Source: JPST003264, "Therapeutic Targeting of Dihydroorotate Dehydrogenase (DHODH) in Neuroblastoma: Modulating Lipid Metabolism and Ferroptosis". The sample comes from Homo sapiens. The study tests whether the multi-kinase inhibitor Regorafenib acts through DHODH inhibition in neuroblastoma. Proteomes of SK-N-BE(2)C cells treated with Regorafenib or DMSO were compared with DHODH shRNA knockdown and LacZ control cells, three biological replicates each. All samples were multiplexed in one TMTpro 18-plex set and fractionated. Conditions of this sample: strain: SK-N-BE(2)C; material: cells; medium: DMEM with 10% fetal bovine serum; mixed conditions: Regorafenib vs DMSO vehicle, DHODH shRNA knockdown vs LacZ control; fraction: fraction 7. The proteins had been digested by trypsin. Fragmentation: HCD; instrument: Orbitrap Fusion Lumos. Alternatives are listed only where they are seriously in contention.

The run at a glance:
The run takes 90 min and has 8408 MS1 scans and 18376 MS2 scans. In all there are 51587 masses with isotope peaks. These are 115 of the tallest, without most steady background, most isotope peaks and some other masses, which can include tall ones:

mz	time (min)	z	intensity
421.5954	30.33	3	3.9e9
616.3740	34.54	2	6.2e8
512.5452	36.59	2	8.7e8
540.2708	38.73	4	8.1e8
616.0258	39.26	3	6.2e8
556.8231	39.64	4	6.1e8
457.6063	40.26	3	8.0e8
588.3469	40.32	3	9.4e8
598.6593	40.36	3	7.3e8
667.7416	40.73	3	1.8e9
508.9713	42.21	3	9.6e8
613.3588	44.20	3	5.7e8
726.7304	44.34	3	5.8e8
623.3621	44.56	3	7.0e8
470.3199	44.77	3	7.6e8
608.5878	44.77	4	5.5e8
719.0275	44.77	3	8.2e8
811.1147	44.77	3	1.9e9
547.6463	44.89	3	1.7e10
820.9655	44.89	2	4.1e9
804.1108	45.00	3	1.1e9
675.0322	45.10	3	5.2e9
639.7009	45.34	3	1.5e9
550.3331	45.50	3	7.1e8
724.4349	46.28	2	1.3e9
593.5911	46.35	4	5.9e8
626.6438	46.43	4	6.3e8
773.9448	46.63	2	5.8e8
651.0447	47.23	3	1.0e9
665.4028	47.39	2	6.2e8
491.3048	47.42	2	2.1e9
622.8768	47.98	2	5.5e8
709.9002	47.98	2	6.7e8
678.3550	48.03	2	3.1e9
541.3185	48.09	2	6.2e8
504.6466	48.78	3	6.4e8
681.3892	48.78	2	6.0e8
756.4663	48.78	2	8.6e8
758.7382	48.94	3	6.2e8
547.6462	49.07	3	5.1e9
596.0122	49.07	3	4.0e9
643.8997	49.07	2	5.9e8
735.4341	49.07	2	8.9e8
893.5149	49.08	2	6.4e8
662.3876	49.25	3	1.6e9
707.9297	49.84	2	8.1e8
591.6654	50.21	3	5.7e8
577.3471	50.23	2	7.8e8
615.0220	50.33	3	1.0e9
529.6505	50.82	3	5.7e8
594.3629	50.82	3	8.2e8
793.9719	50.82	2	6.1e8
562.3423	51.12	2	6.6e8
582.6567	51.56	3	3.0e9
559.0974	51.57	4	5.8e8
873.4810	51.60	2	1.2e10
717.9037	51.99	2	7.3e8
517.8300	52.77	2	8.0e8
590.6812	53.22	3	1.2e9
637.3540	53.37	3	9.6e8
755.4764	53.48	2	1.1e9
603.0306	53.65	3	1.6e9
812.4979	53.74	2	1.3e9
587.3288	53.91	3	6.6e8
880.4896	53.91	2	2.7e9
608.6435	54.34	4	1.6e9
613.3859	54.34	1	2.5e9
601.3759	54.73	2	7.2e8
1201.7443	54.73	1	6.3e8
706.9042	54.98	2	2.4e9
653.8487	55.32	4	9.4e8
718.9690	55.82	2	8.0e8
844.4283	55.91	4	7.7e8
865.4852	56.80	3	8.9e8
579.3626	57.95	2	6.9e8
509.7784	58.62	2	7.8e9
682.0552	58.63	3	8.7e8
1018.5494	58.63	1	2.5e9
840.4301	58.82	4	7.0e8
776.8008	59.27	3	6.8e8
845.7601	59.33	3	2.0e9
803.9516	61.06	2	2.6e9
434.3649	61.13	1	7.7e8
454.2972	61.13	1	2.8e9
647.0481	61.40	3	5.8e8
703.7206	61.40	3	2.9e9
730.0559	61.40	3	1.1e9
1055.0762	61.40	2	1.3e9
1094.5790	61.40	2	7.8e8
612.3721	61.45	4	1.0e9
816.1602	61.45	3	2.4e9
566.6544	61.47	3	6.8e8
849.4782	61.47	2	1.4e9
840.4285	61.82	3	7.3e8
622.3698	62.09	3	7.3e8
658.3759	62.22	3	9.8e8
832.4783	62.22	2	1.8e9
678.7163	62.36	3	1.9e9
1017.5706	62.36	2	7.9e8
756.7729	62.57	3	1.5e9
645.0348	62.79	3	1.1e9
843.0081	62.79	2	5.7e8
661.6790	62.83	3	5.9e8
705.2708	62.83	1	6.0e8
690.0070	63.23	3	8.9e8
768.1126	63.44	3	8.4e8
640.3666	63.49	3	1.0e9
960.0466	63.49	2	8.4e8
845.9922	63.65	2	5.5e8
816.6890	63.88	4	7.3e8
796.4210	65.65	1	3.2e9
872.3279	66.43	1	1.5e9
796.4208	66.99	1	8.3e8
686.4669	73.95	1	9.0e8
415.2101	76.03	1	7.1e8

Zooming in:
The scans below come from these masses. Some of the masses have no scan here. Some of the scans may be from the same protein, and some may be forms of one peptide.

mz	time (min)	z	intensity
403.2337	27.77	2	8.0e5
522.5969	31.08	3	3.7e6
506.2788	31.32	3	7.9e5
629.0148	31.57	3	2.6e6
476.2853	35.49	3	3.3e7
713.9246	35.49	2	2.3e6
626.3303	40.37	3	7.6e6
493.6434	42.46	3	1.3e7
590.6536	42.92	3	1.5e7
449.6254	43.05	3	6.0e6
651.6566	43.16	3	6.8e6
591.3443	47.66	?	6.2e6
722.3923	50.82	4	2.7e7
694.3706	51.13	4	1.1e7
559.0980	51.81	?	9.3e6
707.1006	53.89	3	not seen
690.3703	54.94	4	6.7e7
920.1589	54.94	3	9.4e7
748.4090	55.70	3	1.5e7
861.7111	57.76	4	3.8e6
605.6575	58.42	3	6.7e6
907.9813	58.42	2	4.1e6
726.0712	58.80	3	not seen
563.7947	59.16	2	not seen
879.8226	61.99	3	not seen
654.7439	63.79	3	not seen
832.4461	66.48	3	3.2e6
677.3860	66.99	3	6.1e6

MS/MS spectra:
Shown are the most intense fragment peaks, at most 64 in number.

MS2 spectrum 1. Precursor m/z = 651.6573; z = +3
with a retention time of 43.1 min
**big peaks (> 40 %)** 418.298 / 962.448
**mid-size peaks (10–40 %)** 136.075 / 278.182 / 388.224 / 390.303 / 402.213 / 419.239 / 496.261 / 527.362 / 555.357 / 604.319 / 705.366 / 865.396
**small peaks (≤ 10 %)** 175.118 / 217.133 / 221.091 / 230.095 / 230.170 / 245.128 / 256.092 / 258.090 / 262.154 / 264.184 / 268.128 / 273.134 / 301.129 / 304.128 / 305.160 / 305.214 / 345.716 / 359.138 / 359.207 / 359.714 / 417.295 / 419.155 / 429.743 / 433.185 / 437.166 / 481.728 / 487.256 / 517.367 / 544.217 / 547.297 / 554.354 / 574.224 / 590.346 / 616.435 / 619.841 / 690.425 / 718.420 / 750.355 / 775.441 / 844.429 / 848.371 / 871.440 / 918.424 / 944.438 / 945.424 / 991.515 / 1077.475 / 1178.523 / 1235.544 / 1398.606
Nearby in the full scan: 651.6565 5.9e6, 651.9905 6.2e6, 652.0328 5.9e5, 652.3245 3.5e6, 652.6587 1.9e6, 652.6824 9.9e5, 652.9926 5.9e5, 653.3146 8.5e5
Proposed peptides:
* [TMTpro]-LHYGTDPC[Carbamidomethyl]TGQPFR, probability 99%
Annotation: y1 = 175.118, y3 = 419.239, y4 = 547.297, y5 = 604.319, y6 = 705.366, y7 = 865.396, y8 = 962.448, y8 2+ = 481.728, y9 = 1077.475, y10 = 1178.523, y11 = 1235.544, y12 = 1398.606, b1 = 418.298, b2 = 555.357, b2 2+ = 278.182, b3 = 718.420, b3 2+ = 359.714, b4 = 775.441, b4 2+ = 388.224, b6 = 991.515, b6 2+ = 496.261, y2-NH3 = 305.160, y3-NH3 = 402.213, y7-NH3 = 848.371, y8-H2O = 944.438, y8-NH3 = 945.424, b5-H2O 2+ = 429.743, b6-H2O 2+ = 487.256, a1 = 390.303, a2 = 527.362, a3 = 690.425, int. PF-CO = 217.133, int. YG = 221.091, int. PC[Carbamidomethyl]-CO = 230.095, int. PF = 245.128, int. PC[Carbamidomethyl] = 258.090, int. HY-CO = 273.134, int. HY = 301.129, int. PC[Carbamidomethyl]T = 359.138, int. YGTD = 437.166, int. PC[Carbamidomethyl]TGQ = 544.217, Y immonium = 136.075, cleaved tag = 305.214

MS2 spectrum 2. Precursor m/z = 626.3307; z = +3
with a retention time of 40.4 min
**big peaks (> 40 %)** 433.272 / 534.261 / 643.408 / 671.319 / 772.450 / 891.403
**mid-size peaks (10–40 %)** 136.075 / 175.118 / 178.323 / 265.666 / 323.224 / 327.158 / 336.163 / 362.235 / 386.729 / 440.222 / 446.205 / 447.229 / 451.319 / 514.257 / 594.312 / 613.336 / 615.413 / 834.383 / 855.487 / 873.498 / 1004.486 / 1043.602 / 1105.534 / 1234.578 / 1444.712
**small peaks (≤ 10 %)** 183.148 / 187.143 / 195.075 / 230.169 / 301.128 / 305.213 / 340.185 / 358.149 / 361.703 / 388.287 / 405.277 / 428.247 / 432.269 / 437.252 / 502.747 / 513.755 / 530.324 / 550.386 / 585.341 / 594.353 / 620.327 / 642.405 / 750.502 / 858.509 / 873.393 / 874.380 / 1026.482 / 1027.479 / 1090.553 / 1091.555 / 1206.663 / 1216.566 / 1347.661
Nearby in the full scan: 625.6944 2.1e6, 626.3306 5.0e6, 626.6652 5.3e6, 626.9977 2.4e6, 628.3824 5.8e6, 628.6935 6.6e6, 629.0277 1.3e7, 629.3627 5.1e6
Proposed peptides:
* [TMTpro]-GAPIETLGYHSASNR, probability 99%
Annotation: y1 = 175.118, y4 = 447.229, y5 = 534.261, y6 = 671.319, y6 2+ = 336.163, y7 = 834.383, y8 = 891.403, y8 2+ = 446.205, y9 = 1004.486, y9 2+ = 502.747, y10 = 1105.534, y11 = 1234.578, y12 = 1347.661, y13 = 1444.712, b1 = 362.235, b2 = 433.272, b3 = 530.324, b4 = 643.408, b5 = 772.450, b6 = 873.498, b8 = 1043.602, b9 = 1206.663, y6-H2O 2+ = 327.158, y8-H2O = 873.393, y8-NH3 = 874.380, y11-H2O = 1216.566, b6-H2O = 855.487, a2 = 405.277, a4 = 615.413, prec-H2O 3+ = 620.327, int. YH = 301.128, int. PIE = 340.185, int. GYH = 358.149, Y immonium = 136.075, cleaved tag = 305.213

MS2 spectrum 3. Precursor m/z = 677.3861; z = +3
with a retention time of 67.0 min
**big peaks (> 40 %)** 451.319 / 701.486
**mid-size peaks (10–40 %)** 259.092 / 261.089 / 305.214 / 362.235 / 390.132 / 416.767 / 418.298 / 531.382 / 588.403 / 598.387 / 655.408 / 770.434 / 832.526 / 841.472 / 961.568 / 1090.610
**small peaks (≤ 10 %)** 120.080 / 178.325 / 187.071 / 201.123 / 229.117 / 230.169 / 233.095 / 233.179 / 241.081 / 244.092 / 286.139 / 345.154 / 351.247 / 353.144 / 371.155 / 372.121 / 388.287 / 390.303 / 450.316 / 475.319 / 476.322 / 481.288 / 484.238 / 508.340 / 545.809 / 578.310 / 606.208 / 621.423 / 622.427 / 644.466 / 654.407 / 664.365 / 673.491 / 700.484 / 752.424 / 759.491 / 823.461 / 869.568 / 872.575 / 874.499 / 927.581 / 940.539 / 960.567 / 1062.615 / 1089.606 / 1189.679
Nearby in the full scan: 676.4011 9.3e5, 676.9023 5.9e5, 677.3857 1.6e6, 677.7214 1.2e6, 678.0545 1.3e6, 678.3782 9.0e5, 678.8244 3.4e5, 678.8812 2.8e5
Proposed peptides:
* [TMTpro]-IIGIMEEVADGFK[TMTpro], probability 99%
Annotation: y1 = 451.319, y2 = 598.387, y3 = 655.408, y4 = 770.434, y5 = 841.472, y6 = 940.539, b1 = 418.298, b2 = 531.382, b3 = 588.403, b4 = 701.486, b5 = 832.526, b6 = 961.568, b7 = 1090.610, b8 = 1189.679, y4-H2O = 752.424, y5-H2O = 823.461, a1 = 390.303, a4 = 673.491, a7 = 1062.615, int. AD = 187.071, int. EV-CO = 201.123, int. EV = 229.117, int. ME-CO = 233.095, int. EE-H2O = 241.081, int. ADG = 244.092, int. EE = 259.092, int. ME = 261.089, int. VAD = 286.139, int. MEE-H2O = 372.121, int. MEE = 390.132, F immonium = 120.080, cleaved tag = 305.214

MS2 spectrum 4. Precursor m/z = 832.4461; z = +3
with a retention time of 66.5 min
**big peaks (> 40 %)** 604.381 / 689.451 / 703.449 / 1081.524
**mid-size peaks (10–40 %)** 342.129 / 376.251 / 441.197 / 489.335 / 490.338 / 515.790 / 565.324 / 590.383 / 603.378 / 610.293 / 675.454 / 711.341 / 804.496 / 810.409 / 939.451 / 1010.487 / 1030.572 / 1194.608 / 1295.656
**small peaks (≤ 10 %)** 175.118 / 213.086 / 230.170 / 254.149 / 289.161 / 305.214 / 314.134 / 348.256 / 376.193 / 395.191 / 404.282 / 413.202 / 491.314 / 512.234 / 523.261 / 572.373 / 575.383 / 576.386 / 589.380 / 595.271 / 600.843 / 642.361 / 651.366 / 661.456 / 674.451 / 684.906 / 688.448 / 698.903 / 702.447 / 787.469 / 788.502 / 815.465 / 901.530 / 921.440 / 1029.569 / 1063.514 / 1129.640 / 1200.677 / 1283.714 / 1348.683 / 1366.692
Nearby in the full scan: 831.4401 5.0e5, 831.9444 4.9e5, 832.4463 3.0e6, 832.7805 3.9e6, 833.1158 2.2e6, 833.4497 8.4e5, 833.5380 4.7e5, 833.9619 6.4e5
Proposed peptides:
* [TMTpro]-VSVVPDEVATIAAEVTSFSNR, probability 99%
Annotation: y1 = 175.118, y2 = 289.161, y3 = 376.193, y4 = 523.261, y5 = 610.293, y6 = 711.341, y7 = 810.409, y8 = 939.451, y9 = 1010.487, y10 = 1081.524, y11 = 1194.608, y12 = 1295.656, y13 = 1366.692, b1 = 404.282, b2 = 491.314, b3 = 590.383, b4 = 689.451, b6 = 901.530, b7 = 1030.572, b8 = 1129.640, b9 = 1200.677, y8-H2O = 921.440, y10-H2O = 1063.514, y13-H2O = 1348.683, b3-H2O = 572.373, b10-H2O = 1283.714, a4 = 661.456, int. PD = 213.086, int. PDE = 342.129, int. VPDE = 441.197, int. PDEVA = 512.234, cleaved tag = 305.214

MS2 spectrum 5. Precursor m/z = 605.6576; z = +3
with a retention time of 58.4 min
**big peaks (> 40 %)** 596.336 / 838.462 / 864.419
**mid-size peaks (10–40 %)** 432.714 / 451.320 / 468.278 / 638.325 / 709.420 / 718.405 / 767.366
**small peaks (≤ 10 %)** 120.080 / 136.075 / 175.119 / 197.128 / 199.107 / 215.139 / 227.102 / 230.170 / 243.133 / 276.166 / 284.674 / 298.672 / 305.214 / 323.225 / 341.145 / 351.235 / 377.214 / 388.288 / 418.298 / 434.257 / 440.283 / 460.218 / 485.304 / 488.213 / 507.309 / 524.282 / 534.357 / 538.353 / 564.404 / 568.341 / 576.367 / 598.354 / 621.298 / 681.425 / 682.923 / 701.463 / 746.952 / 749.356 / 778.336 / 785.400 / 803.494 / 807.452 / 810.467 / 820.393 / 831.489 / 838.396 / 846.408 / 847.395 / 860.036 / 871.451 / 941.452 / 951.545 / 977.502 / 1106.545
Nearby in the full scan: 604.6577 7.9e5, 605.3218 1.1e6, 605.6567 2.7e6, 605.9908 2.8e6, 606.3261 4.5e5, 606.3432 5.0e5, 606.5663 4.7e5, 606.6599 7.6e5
Proposed peptides:
* [TMTpro]-YQLEIPENFTTR, probability 99%
Annotation: y1 = 175.119, y2 = 276.166, y3 = 377.214, y4 = 524.282, y5 = 638.325, y6 = 767.366, y7 = 864.419, y7 2+ = 432.714, y8 = 977.502, y9 = 1106.545, b1 = 468.278, b2 = 596.336, b3 = 709.420, b4 = 838.462, b5 = 951.545, y5-NH3 = 621.298, y6-H2O = 749.356, y7-H2O = 846.408, y7-NH3 = 847.395, a1 = 440.283, a2 = 568.341, a3 = 681.425, a4 = 810.467, int. PE-CO = 199.107, int. LE-CO = 215.139, int. PE = 227.102, int. LE = 243.133, int. PEN = 341.145, int. PENF = 488.213, F immonium = 120.080, Y immonium = 136.075, cleaved tag = 305.214

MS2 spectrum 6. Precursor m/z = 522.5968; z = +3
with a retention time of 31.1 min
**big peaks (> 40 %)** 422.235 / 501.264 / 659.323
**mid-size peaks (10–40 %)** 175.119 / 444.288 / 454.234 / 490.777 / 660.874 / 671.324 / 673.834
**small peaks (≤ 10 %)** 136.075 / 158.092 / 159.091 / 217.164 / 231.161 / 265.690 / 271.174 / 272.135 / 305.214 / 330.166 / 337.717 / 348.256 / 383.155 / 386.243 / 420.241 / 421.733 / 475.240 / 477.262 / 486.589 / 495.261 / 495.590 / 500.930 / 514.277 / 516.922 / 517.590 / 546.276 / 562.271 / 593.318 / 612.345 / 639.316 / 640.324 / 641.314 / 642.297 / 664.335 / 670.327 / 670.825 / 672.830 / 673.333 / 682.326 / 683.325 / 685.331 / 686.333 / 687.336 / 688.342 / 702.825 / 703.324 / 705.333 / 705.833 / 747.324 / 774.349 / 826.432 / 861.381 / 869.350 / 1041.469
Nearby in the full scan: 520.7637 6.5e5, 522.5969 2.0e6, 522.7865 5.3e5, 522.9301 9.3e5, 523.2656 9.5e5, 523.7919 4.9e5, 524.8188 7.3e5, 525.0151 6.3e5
Proposed peptides:
* [TMTpro]-RPM[Oxidation]SDPSWNR, probability 99%
Annotation: y1 = 175.119, y3 = 475.240, y4 = 562.271, y5 = 659.323, y5 2+ = 330.166, y6 = 774.349, y7 = 861.381, b1 2+ = 231.161, b5 2+ = 454.234, b7 2+ = 546.276, b8 2+ = 639.316, y1-NH3 = 158.092, y2-NH3 = 272.135, y5-H2O = 641.314, y5-NH3 = 642.297, y9-CH4SO = 1041.469, b2-NH3 2+ = 271.174, b9-H2O 2+ = 687.336, prec-CH4SO 3+ = 501.264, prec-NH3 3+ = 516.922, W immonium = 159.091, cleaved tag = 305.214

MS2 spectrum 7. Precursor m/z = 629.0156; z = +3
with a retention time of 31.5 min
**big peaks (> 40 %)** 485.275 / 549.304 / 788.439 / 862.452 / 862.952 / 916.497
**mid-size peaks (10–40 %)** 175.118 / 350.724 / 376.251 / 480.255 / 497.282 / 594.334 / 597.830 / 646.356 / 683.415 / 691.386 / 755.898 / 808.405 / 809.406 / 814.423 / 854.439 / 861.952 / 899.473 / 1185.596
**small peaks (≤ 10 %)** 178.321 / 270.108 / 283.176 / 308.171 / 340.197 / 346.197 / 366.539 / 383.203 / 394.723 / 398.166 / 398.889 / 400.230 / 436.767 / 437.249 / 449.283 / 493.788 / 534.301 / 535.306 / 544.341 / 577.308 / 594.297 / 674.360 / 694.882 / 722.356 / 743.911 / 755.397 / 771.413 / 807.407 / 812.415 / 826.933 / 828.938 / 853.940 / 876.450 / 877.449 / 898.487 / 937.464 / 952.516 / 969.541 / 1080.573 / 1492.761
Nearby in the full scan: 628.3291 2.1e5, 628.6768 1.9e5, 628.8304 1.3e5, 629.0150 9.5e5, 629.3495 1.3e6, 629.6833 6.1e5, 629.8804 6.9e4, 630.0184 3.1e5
Proposed peptides:
* [TMTpro]-APARPGDQPPPPPQR, probability 99%
Annotation: y1 = 175.118, y3 = 400.230, y4 = 497.282, y5 = 594.334, y6 = 691.386, y6 2+ = 346.197, y7 = 788.439, y7 2+ = 394.723, y8 = 916.497, y11 = 1185.596, y14 2+ = 755.397, b1 = 376.251, b3 = 544.341, b4 2+ = 350.724, b7 = 969.541, b7 2+ = 485.275, b8 2+ = 549.304, b9 2+ = 597.830, b10 2+ = 646.356, b11 2+ = 694.882, y3-NH3 = 383.203, y4-NH3 = 480.255, y5-NH3 = 577.308, y6-NH3 = 674.360, y7-NH3 = 771.413, y8-NH3 = 899.473, y14-NH3 = 1492.761, b4-NH3 = 683.415, b7-NH3 = 952.516, b8-NH3 = 1080.573, int. PGD = 270.108, int. PGDQ = 398.166, int. PARPGD = 594.297, y14 2+ isotope = 755.898

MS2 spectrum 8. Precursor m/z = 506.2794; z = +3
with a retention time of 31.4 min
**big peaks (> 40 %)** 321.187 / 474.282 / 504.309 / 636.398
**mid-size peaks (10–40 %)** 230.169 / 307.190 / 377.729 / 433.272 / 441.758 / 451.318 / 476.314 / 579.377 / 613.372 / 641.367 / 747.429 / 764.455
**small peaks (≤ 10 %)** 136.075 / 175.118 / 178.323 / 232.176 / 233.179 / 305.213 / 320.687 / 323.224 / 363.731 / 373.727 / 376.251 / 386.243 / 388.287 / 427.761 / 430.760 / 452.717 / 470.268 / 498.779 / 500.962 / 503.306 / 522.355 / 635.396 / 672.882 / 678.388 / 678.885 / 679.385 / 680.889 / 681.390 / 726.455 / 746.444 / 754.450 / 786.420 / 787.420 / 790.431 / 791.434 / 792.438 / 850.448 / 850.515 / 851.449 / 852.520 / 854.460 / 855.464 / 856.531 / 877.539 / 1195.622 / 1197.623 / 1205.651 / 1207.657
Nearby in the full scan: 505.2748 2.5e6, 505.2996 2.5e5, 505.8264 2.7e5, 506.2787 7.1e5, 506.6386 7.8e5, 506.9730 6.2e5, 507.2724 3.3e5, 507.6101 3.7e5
Proposed peptides:
* [TMTpro]-QSDQMTAK[TMTpro], probability 90%
Annotation: y1 = 451.318, y2 = 522.355, y4 = 754.450, y4 2+ = 377.729, y5 2+ = 441.758, b1 = 433.272, cleaved tag = 305.213
Further peaks fit a co-eluting peptide: [TMTpro]-AGAHLQGGAK[TMTpro] (3+, m/z 506.64): b3 = 504.309, y3 = 579.377, y4 = 636.398, b4 = 641.367, y5 = 764.455, y6 = 877.539

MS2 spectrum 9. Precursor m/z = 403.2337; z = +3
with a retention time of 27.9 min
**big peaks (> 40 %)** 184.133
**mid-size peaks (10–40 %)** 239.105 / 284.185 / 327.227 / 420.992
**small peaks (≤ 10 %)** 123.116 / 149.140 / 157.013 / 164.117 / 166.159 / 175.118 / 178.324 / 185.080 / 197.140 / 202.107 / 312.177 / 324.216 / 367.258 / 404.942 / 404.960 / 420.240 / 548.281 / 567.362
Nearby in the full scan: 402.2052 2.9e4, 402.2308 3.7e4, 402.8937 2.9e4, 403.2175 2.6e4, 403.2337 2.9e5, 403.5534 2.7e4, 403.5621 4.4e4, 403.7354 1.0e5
Proposed peptides: unknown

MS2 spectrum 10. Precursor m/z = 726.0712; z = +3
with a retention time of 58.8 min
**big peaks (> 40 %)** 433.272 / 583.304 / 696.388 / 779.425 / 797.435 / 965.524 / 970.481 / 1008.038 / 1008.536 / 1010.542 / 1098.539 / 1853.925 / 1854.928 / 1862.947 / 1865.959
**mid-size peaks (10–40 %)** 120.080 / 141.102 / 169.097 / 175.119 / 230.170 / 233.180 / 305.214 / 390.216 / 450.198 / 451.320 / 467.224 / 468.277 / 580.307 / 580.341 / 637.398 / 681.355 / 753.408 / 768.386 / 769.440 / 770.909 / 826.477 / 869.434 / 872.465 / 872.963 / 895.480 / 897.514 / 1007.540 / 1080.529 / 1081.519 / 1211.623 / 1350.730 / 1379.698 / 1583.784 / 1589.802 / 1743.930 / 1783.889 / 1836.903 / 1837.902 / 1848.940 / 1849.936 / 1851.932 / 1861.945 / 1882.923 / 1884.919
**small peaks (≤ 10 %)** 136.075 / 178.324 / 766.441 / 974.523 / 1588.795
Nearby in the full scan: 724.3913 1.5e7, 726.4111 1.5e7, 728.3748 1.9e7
Proposed peptides:
* [TMTpro]-QFFVAVEREEWK[TMTpro], probability 99%
Annotation: y1 = 451.320, y2 = 637.398, y3 = 766.441, y4 = 895.480, y8 = 1350.730, y11 = 1743.930, y11 2+ = 872.465, b1 = 433.272, b2 = 580.341, b4 = 826.477, b5 = 897.514, F immonium = 120.080, cleaved tag = 305.214, y11 2+ isotope = 872.963

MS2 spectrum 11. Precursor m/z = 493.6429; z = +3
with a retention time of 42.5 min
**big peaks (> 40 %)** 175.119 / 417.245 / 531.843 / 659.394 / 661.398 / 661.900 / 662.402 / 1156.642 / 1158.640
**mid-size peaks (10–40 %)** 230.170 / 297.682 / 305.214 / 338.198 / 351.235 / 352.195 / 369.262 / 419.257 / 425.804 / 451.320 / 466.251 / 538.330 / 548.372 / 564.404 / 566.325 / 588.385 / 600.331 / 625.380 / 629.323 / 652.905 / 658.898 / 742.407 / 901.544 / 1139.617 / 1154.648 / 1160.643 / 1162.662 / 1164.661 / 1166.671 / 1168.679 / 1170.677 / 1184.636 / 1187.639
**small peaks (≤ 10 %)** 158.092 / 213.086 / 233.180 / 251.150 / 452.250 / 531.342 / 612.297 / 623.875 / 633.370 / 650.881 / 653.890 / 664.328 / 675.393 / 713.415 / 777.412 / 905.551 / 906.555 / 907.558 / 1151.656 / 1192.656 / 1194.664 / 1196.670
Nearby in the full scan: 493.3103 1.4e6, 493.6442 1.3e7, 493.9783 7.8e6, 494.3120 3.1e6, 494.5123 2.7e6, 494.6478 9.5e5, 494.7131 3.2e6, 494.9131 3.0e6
Proposed peptides:
* [TMTpro]-K[TMTpro]LPDLER, probability 80%
* [TMTpro]-K[TMTpro]LPDIER, probability 20%
I/L variants: identical fragment masses.
Annotation, assuming the first: y1 = 175.119, y3 = 417.245, y5 = 629.323, y6 = 742.407, b1 2+ = 369.262, b2 2+ = 425.804, b4 2+ = 531.843, b5 2+ = 588.385, b6 2+ = 652.905, y1-NH3 = 158.092, y5-NH3 = 612.297, cleaved tag = 305.214

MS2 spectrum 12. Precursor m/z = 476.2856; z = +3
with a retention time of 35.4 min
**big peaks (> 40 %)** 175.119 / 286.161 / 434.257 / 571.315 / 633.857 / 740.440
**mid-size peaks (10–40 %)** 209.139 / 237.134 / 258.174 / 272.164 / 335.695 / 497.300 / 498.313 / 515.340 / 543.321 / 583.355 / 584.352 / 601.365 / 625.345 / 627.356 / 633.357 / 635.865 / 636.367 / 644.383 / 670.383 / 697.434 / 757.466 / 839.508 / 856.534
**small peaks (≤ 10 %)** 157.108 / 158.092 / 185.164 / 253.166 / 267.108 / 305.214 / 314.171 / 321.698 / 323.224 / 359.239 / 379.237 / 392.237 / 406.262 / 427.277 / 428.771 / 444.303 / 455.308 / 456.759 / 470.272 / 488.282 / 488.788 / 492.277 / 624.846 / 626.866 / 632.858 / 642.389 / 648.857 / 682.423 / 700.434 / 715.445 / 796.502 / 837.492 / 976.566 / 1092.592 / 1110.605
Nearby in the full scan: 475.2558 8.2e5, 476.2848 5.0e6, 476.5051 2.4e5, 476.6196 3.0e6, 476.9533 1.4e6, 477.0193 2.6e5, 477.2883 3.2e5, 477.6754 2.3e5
Proposed peptides:
* [TMTpro]-EHVIEALRR, probability 99%
Annotation: y1 = 175.119, y3 = 444.303, y4 = 515.340, y4 2+ = 258.174, y5 = 644.383, y6 = 757.466, y6 2+ = 379.237, y7 = 856.534, y7 2+ = 428.771, y8 2+ = 497.300, b1 = 434.257, b2 = 571.315, b2 2+ = 286.161, b3 = 670.383, b3 2+ = 335.695, b4 2+ = 392.237, b5 2+ = 456.759, b6 2+ = 492.277, b8 2+ = 626.866, y1-H2O = 157.108, y1-NH3 = 158.092, y3-NH3 = 427.277, y4-NH3 = 498.313, y5-NH3 = 627.356, y6-NH3 = 740.440, y7-NH3 = 839.508, y8-NH3 = 976.566, y8-NH3 2+ = 488.788, a1 = 406.262, a2 = 543.321, a3 = 642.389, int. HV-CO = 209.139, int. HV = 237.134, int. IEA = 314.171, int. EALR = 470.272, cleaved tag = 305.214

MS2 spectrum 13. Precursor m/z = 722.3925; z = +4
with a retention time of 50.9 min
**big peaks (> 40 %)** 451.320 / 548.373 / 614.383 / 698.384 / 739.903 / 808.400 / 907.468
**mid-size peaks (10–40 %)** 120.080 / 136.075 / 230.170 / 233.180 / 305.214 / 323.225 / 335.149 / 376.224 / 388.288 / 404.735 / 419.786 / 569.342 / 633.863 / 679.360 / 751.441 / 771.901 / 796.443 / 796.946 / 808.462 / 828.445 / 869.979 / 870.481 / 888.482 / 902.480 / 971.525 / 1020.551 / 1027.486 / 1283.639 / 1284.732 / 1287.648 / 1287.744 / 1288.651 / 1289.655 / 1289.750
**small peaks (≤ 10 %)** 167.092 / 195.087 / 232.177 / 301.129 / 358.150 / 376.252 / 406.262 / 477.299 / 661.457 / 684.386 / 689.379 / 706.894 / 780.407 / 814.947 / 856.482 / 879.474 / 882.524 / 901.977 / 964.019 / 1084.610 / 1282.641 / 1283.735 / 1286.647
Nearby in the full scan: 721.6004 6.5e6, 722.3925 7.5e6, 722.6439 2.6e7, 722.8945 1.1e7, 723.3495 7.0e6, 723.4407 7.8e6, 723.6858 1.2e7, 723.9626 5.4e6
Proposed peptides:
* [TMTpro]-TK[TMTpro]PSDEEM[Oxidation]LFIYGHYK[TMTpro], probability 99%
Annotation: y1 = 451.320, y2 = 614.383, y3 = 751.441, y3 2+ = 376.224, y4 = 808.462, y4 2+ = 404.735, y5 = 971.525, y6 = 1084.610, b1 = 406.262, b2 2+ = 419.786, b5 2+ = 569.342, b6 2+ = 633.863, b7 2+ = 698.384, b8 2+ = 771.901, b9 2+ = 828.445, b10 2+ = 901.977, b7-H2O 2+ = 689.379, int. YGH = 358.150, F immonium = 120.080, Y immonium = 136.075, cleaved tag = 305.214, b10 2+ isotope = 902.480

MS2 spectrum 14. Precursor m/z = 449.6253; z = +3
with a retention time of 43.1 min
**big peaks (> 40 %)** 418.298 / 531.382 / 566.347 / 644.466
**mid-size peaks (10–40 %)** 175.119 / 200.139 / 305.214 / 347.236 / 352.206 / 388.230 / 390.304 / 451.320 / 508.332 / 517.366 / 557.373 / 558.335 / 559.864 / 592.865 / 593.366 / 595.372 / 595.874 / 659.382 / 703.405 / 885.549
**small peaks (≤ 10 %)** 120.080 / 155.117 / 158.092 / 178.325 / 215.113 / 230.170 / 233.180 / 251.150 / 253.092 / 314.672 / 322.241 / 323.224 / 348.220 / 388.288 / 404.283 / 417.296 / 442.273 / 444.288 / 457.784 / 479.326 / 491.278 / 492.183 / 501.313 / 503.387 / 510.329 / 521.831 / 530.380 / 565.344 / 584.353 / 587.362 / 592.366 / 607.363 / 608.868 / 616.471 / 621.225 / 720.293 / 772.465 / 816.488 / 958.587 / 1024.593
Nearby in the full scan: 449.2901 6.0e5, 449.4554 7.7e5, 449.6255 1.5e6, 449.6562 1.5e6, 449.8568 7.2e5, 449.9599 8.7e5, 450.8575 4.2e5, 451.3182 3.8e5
Proposed peptides:
* [TMTpro]-RLITGLGVGR isolated at M+1, probability 90%
Annotation: y1 = 175.119, y4 = 388.230, y5 = 501.313, y6 = 558.335, y7 = 659.382, y8 = 772.465, y9 = 885.549, b7 2+ = 508.332, y1-NH3 = 158.092, y2-NH3 = 215.113, b2-NH3 = 557.373, cleaved tag = 305.214

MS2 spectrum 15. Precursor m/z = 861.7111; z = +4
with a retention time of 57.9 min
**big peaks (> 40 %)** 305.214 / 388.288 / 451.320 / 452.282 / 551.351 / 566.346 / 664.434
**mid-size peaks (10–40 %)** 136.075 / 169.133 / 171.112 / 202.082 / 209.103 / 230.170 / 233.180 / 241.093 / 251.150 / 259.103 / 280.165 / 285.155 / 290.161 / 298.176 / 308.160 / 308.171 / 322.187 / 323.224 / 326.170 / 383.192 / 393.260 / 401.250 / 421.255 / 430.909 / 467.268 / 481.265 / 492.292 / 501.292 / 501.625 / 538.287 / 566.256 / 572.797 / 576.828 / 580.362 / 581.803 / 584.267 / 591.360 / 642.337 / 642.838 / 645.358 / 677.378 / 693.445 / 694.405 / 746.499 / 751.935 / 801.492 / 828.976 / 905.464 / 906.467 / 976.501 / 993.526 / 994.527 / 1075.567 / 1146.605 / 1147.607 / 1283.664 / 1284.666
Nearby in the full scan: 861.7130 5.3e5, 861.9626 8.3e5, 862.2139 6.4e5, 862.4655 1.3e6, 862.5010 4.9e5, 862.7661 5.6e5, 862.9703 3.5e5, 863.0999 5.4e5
Proposed peptides:
* [TMTpro]-FVIHC[Carbamidomethyl]NSPVWGADK[TMTpro]C[Carbamidomethyl]EELLEK[TMTpro], probability 99%
Annotation: y1 = 451.320, y2 = 580.362, y3 = 693.445, y8 2+ = 828.976, b1 = 452.282, b2 = 551.351, b3 = 664.434, b4 = 801.492, b4 2+ = 401.250, b5 2+ = 481.265, b6 = 1075.567, b6 2+ = 538.287, b7 2+ = 581.803, b7-H2O 2+ = 572.797, cleaved tag = 305.214

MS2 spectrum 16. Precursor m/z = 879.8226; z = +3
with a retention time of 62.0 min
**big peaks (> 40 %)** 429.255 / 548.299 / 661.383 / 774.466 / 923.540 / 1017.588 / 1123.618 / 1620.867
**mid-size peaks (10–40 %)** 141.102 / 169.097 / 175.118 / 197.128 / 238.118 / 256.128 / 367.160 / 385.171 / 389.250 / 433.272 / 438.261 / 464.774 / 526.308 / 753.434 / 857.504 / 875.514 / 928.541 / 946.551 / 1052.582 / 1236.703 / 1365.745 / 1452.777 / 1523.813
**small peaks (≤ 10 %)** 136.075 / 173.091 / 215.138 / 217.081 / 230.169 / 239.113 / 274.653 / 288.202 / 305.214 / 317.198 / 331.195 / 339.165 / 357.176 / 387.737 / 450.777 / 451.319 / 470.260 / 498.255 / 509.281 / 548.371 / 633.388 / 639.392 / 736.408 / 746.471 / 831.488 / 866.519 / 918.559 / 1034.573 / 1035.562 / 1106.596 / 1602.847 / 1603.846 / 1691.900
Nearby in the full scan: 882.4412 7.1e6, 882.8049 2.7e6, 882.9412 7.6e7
Proposed peptides:
* [TMTpro]-QDLLTAAPASEIAEGLNLHTIR, probability 99%
Annotation: y1 = 175.118, y2 = 288.202, y3 = 389.250, y4 = 526.308, y5 = 639.392, y6 = 753.434, y7 = 866.519, y8 = 923.540, y9 = 1052.582, y10 = 1123.618, y11 = 1236.703, y12 = 1365.745, y13 = 1452.777, y14 = 1523.813, y15 = 1620.867, y16 = 1691.900, b1 = 433.272, b2 = 548.299, b3 = 661.383, b4 = 774.466, b5 = 875.514, b6 = 946.551, b7 = 1017.588, y4-NH3 = 509.281, y6-NH3 = 736.408, y9-H2O = 1034.573, y9-NH3 = 1035.562, y10-NH3 = 1106.596, y15-H2O = 1602.847, y15-NH3 = 1603.846, b5-H2O = 857.504, b6-H2O = 928.541, a3 = 633.388, a4 = 746.471, a6 = 918.559, int. AP-CO = 141.102, int. AP = 169.097, int. TA = 173.091, int. LT-H2O = 197.128, int. LT = 215.138, int. SE = 217.081, int. PAS-H2O = 238.118, int. HT = 239.113, int. PAS = 256.128, int. PASE = 385.171, int. PASEI = 498.255, cleaved tag = 305.214

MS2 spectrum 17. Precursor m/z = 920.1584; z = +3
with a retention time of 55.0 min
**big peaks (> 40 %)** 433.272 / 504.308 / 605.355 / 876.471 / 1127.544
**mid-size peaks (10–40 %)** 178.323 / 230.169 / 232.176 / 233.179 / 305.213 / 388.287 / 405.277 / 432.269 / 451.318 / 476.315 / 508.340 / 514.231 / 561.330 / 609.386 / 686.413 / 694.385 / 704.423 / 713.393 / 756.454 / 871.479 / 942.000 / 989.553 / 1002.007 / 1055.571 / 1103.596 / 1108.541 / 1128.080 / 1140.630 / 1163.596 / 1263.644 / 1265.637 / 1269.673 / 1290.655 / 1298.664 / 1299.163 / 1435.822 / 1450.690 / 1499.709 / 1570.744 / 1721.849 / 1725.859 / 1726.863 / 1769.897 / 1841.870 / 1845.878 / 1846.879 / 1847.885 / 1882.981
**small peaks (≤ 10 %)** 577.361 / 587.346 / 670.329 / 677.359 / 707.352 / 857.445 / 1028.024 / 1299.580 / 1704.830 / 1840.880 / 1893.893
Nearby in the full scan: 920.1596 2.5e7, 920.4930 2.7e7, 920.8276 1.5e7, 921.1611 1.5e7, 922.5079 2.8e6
Proposed peptides:
* [TMTpro]-QATVGDINTERPGMLDFTGK[TMTpro], probability 99%
Annotation: y1 = 451.318, y2 = 508.340, y3 = 609.386, y4 = 756.454, y5 = 871.479, y9 = 1269.673, y10 2+ = 713.393, y13 = 1769.897, y14 = 1882.981, y14 2+ = 942.000, y16 2+ = 1028.024, y18 2+ = 1128.080, y19 2+ = 1163.596, b1 = 433.272, b2 = 504.308, b3 = 605.355, b4 = 704.423, b6 = 876.471, b7 = 989.553, b8 = 1103.596, b16 2+ = 1002.007, b3-H2O = 587.346, b4-H2O = 686.413, a1 = 405.277, a2 = 476.315, a3 = 577.361, int. PGMLD = 514.231, cleaved tag = 305.213
Further peaks fit a co-eluting peptide: [TMTpro]-EDSAPSK[TMTpro]PVVGIIYPPPEVR (3+, m/z 920.19): y6 = 694.385, b4 = 707.352, y7 = 857.445, y10 = 1140.630, y13 = 1435.822

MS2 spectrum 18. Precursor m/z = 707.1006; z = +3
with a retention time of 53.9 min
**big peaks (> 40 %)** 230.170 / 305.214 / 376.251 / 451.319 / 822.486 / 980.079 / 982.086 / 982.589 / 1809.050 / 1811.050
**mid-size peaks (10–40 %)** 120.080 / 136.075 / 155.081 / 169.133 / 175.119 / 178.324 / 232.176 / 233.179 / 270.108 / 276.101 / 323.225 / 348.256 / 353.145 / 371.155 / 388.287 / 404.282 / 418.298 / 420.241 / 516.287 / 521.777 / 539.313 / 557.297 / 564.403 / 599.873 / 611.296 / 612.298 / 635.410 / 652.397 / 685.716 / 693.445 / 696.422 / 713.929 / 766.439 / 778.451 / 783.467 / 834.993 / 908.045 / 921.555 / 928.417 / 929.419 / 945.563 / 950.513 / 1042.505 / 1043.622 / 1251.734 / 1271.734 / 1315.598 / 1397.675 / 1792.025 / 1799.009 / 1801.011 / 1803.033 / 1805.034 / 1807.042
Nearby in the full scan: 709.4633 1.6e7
Proposed peptides:
* [TMTpro]-AYINK[TMTpro]VEELK[TMTpro], probability 99%
Annotation: y1 = 451.319, y2 = 564.403, y3 = 693.445, y4 = 822.486, y5 = 921.555, b1 = 376.251, b2 = 539.313, b3 = 652.397, b4 = 766.439, b5 2+ = 599.873, b7 2+ = 713.929, b8 2+ = 778.451, b9 2+ = 834.993, a1 = 348.256, Y immonium = 136.075, cleaved tag = 305.214

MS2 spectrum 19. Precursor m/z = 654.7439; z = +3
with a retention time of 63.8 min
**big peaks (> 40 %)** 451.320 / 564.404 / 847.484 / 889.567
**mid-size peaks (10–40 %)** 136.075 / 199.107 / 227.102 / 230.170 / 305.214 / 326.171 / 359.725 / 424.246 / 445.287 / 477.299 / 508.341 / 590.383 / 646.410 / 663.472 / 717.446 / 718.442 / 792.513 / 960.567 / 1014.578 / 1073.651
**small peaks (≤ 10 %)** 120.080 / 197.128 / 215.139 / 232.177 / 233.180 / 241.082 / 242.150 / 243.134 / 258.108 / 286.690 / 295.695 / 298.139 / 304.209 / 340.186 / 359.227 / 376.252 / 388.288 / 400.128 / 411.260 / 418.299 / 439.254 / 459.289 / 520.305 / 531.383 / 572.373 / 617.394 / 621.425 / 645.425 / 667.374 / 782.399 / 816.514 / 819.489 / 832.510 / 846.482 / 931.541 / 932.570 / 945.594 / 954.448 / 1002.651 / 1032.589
Proposed peptides:
* [TMTpro]-ATLQEILPEVLK[TMTpro], probability 99%
Annotation: y1 = 451.320, y2 = 564.404, y3 = 663.472, y4 = 792.513, y5 = 889.567, y5 2+ = 445.287, y6 = 1002.651, b1 = 376.252, b2 = 477.299, b3 = 590.383, b4 = 718.442, b5 = 847.484, b6 = 960.567, b7 = 1073.651, b2-H2O = 459.289, b3-H2O = 572.373, a5 = 819.489, a6 = 932.570, int. TL-H2O = 197.128, int. PE-CO = 199.107, int. TL = 215.139, int. PE = 227.102, int. LQ = 242.150, int. EI = 243.134, int. QE = 258.108, int. PEV = 326.171, int. LPE = 340.186, int. LPEV = 439.254, cleaved tag = 305.214

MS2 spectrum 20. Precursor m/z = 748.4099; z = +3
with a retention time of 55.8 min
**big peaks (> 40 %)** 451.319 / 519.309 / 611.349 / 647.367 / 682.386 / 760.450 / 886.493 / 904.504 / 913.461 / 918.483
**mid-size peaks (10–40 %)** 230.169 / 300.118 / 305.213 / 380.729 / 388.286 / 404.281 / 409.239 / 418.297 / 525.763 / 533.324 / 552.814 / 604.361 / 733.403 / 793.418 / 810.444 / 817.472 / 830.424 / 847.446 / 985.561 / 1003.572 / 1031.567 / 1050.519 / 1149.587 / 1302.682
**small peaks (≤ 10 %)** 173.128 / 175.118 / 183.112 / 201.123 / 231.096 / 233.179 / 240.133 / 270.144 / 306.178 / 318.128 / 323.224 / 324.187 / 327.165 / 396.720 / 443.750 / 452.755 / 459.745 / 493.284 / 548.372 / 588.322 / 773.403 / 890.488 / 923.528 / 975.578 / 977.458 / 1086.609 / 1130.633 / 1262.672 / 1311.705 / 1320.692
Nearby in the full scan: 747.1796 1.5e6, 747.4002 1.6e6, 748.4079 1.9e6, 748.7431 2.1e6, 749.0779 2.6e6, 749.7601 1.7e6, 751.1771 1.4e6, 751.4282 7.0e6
Proposed peptides: no peptide assigned

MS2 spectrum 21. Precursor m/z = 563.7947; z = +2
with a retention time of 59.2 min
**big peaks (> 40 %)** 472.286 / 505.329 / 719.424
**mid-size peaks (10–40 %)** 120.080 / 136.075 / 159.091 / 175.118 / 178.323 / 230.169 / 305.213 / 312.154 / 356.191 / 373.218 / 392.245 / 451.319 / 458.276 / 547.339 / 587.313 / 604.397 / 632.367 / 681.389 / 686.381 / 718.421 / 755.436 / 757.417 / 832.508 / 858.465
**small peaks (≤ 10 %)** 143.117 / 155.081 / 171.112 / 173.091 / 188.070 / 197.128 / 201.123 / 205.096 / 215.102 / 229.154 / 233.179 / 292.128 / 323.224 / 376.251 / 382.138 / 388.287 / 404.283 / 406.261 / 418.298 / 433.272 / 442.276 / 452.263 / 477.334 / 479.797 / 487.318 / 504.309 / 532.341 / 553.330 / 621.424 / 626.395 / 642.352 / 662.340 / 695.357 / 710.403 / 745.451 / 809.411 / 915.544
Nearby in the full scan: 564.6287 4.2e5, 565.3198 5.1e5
Proposed peptides: none found

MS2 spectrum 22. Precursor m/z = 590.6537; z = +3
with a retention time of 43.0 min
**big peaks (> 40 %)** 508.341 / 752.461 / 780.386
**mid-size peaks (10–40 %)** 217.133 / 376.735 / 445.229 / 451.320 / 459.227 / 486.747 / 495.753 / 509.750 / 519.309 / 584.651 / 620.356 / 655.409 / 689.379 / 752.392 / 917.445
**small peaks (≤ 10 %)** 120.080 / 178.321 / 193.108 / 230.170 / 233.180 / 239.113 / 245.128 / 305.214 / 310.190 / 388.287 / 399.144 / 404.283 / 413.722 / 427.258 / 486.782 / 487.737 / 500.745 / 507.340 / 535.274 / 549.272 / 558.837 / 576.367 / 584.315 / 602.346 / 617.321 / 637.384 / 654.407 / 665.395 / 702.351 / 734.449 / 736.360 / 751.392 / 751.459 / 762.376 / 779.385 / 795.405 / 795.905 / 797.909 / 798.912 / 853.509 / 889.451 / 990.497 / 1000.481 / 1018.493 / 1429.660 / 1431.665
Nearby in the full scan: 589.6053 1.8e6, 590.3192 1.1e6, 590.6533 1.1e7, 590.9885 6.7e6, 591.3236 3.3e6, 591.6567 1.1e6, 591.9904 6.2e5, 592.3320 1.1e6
Proposed peptides:
* [TMTpro]-VDTC[Carbamidomethyl]HTPFGK[TMTpro], probability 99%
Annotation: y1 = 451.320, y2 = 508.341, y3 = 655.409, y4 = 752.461, y4 2+ = 376.735, y5 = 853.509, y5 2+ = 427.258, b1 = 404.283, b2 = 519.309, b3 = 620.356, b4 = 780.386, b5 = 917.445, b5 2+ = 459.227, b6 = 1018.493, b6 2+ = 509.750, y4-H2O = 734.449, y6-H2O 2+ = 486.782, y8-H2O 2+ = 617.321, b3-H2O = 602.346, b4-H2O = 762.376, b6-H2O = 1000.481, b6-H2O 2+ = 500.745, b7-H2O 2+ = 549.272, a4 = 752.392, a5 = 889.451, a6 = 990.497, prec-H2O 3+ = 584.651, int. PF-CO = 217.133, int. HT = 239.113, int. PF = 245.128, int. TC[Carbamidomethyl]H = 399.144, F immonium = 120.080, cleaved tag = 305.214

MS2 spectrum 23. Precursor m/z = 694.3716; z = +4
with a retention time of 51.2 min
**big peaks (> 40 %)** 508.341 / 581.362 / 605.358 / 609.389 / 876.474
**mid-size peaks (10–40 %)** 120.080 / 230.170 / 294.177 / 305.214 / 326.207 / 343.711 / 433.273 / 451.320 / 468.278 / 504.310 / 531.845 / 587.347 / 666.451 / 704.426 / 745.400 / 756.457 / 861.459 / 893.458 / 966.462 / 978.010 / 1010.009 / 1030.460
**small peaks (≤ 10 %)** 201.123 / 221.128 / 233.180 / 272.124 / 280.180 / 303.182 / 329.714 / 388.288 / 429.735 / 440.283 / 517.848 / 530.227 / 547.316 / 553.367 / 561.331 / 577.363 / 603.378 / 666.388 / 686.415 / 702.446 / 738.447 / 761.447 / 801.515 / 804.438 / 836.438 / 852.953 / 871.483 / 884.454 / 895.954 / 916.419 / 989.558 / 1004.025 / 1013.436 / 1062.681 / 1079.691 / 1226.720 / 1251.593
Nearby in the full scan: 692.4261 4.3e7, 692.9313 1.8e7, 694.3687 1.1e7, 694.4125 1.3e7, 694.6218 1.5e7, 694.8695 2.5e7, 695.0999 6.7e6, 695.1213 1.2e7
Compared with scan 17, this peptide measures about 16.00 Da heavier. Shared peaks include scan 17's b4, b6, b7, y1, y2, y3, y4 and y5. Shifted by that mass, divided by the ion's charge: scan 17's b16 2+ to 1010.009.
Proposed peptides:
* [TMTpro]-QATVGDINTERPGM[Oxidation]LDFTGK[TMTpro], probability 98%
Annotation: y1 = 451.320, y2 = 508.341, y3 = 609.389, y4 = 756.457, y5 = 871.483, y12 2+ = 836.438, y13 2+ = 893.458, b1 = 433.273, b2 = 504.310, b3 = 605.358, b4 = 704.426, b5 = 761.447, b6 = 876.474, b7 = 989.558, b11 2+ = 745.400, b14 2+ = 895.954, b16 2+ = 1010.009, y4-H2O = 738.447, y12-CH4SO 2+ = 804.438, y13-CH4SO 2+ = 861.459, y13-H2O 2+ = 884.454, b3-H2O = 587.347, b4-H2O = 686.415, a3 = 577.363, int. TV = 201.123, int. VGD = 272.124, int. PGM[Oxidation]LD = 530.227, F immonium = 120.080, cleaved tag = 305.214

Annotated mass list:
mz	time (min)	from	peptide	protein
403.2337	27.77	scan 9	unassigned	-
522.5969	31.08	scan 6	[TMTpro]-RPM[Oxidation]SDPSWNR	GAPVD1
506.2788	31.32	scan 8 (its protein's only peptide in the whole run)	[TMTpro]-QSDQMTAK[TMTpro]	BRINP1 (rests on one peptide)
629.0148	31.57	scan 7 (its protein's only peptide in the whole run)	[TMTpro]-APARPGDQPPPPPQR	SAPCD2 (rests on one peptide)
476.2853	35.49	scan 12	[TMTpro]-EHVIEALRR	RPL10L (or a close relative)
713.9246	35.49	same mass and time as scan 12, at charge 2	[TMTpro]-EHVIEALRR	RPL10L (or a close relative)
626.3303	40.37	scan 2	[TMTpro]-GAPIETLGYHSASNR	RPRD2
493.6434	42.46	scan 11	[TMTpro]-K[TMTpro]LPDLER (I or L uncertain)	MSH6 (or a close relative)
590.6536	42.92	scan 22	[TMTpro]-VDTC[Carbamidomethyl]HTPFGK[TMTpro]	MSH6
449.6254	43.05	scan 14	[TMTpro]-RLITGLGVGR isolated at M+1	MYBBP1A
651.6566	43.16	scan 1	[TMTpro]-LHYGTDPC[Carbamidomethyl]TGQPFR	FLAD1
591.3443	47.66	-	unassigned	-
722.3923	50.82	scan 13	[TMTpro]-TK[TMTpro]PSDEEM[Oxidation]LFIYGHYK[TMTpro]	DBI
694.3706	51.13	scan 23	[TMTpro]-QATVGDINTERPGM[Oxidation]LDFTGK[TMTpro]	DBI
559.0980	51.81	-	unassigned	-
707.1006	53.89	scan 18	[TMTpro]-AYINK[TMTpro]VEELK[TMTpro]	DBI
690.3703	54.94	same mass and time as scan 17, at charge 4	[TMTpro]-QATVGDINTERPGMLDFTGK[TMTpro]	DBI
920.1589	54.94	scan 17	[TMTpro]-QATVGDINTERPGMLDFTGK[TMTpro]	DBI
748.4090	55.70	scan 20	unassigned	-
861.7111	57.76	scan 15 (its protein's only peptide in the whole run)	[TMTpro]-FVIHC[Carbamidomethyl]NSPVWGADK[TMTpro]C[Carbamidomethyl]EELLEK[TMTpro]	MACROH2A1 (rests on one peptide)
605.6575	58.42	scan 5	[TMTpro]-YQLEIPENFTTR	MSH6
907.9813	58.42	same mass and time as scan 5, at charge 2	[TMTpro]-YQLEIPENFTTR	MSH6
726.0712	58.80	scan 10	[TMTpro]-QFFVAVEREEWK[TMTpro]	EIF4A3
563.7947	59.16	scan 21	unassigned	-
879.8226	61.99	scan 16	[TMTpro]-QDLLTAAPASEIAEGLNLHTIR	ARL3
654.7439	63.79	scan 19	[TMTpro]-ATLQEILPEVLK[TMTpro]	MYBBP1A
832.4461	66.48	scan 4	[TMTpro]-VSVVPDEVATIAAEVTSFSNR	FLAD1
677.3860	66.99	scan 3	[TMTpro]-IIGIMEEVADGFK[TMTpro]	MSH6

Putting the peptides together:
- Scans 1 and 4: 2 peptides of FAD synthase (FLAD1, Q8NFF5). These scans cover residues 149-169 and 229-242 of its 587 residues.
- Scans 3, 5, 11 and 22: 4 peptides of DNA mismatch repair protein Msh6 (MSH6, P52701). These scans cover residues 762-771, 814-820, 871-883 and 977-988 of its 1360 residues. 1 of the peptides could also come from a close relative.
- Scans 13, 17, 18 and 23: 3 peptides of Acyl-CoA-binding protein (DBI, P07108). These scans cover residues 18-53 and 73-82 of its 87 residues.
- Scans 14 and 19: 2 peptides of Myb-binding protein 1A (MYBBP1A, Q9BQG0). These scans cover residues 76-85 and 191-202 of its 1328 residues.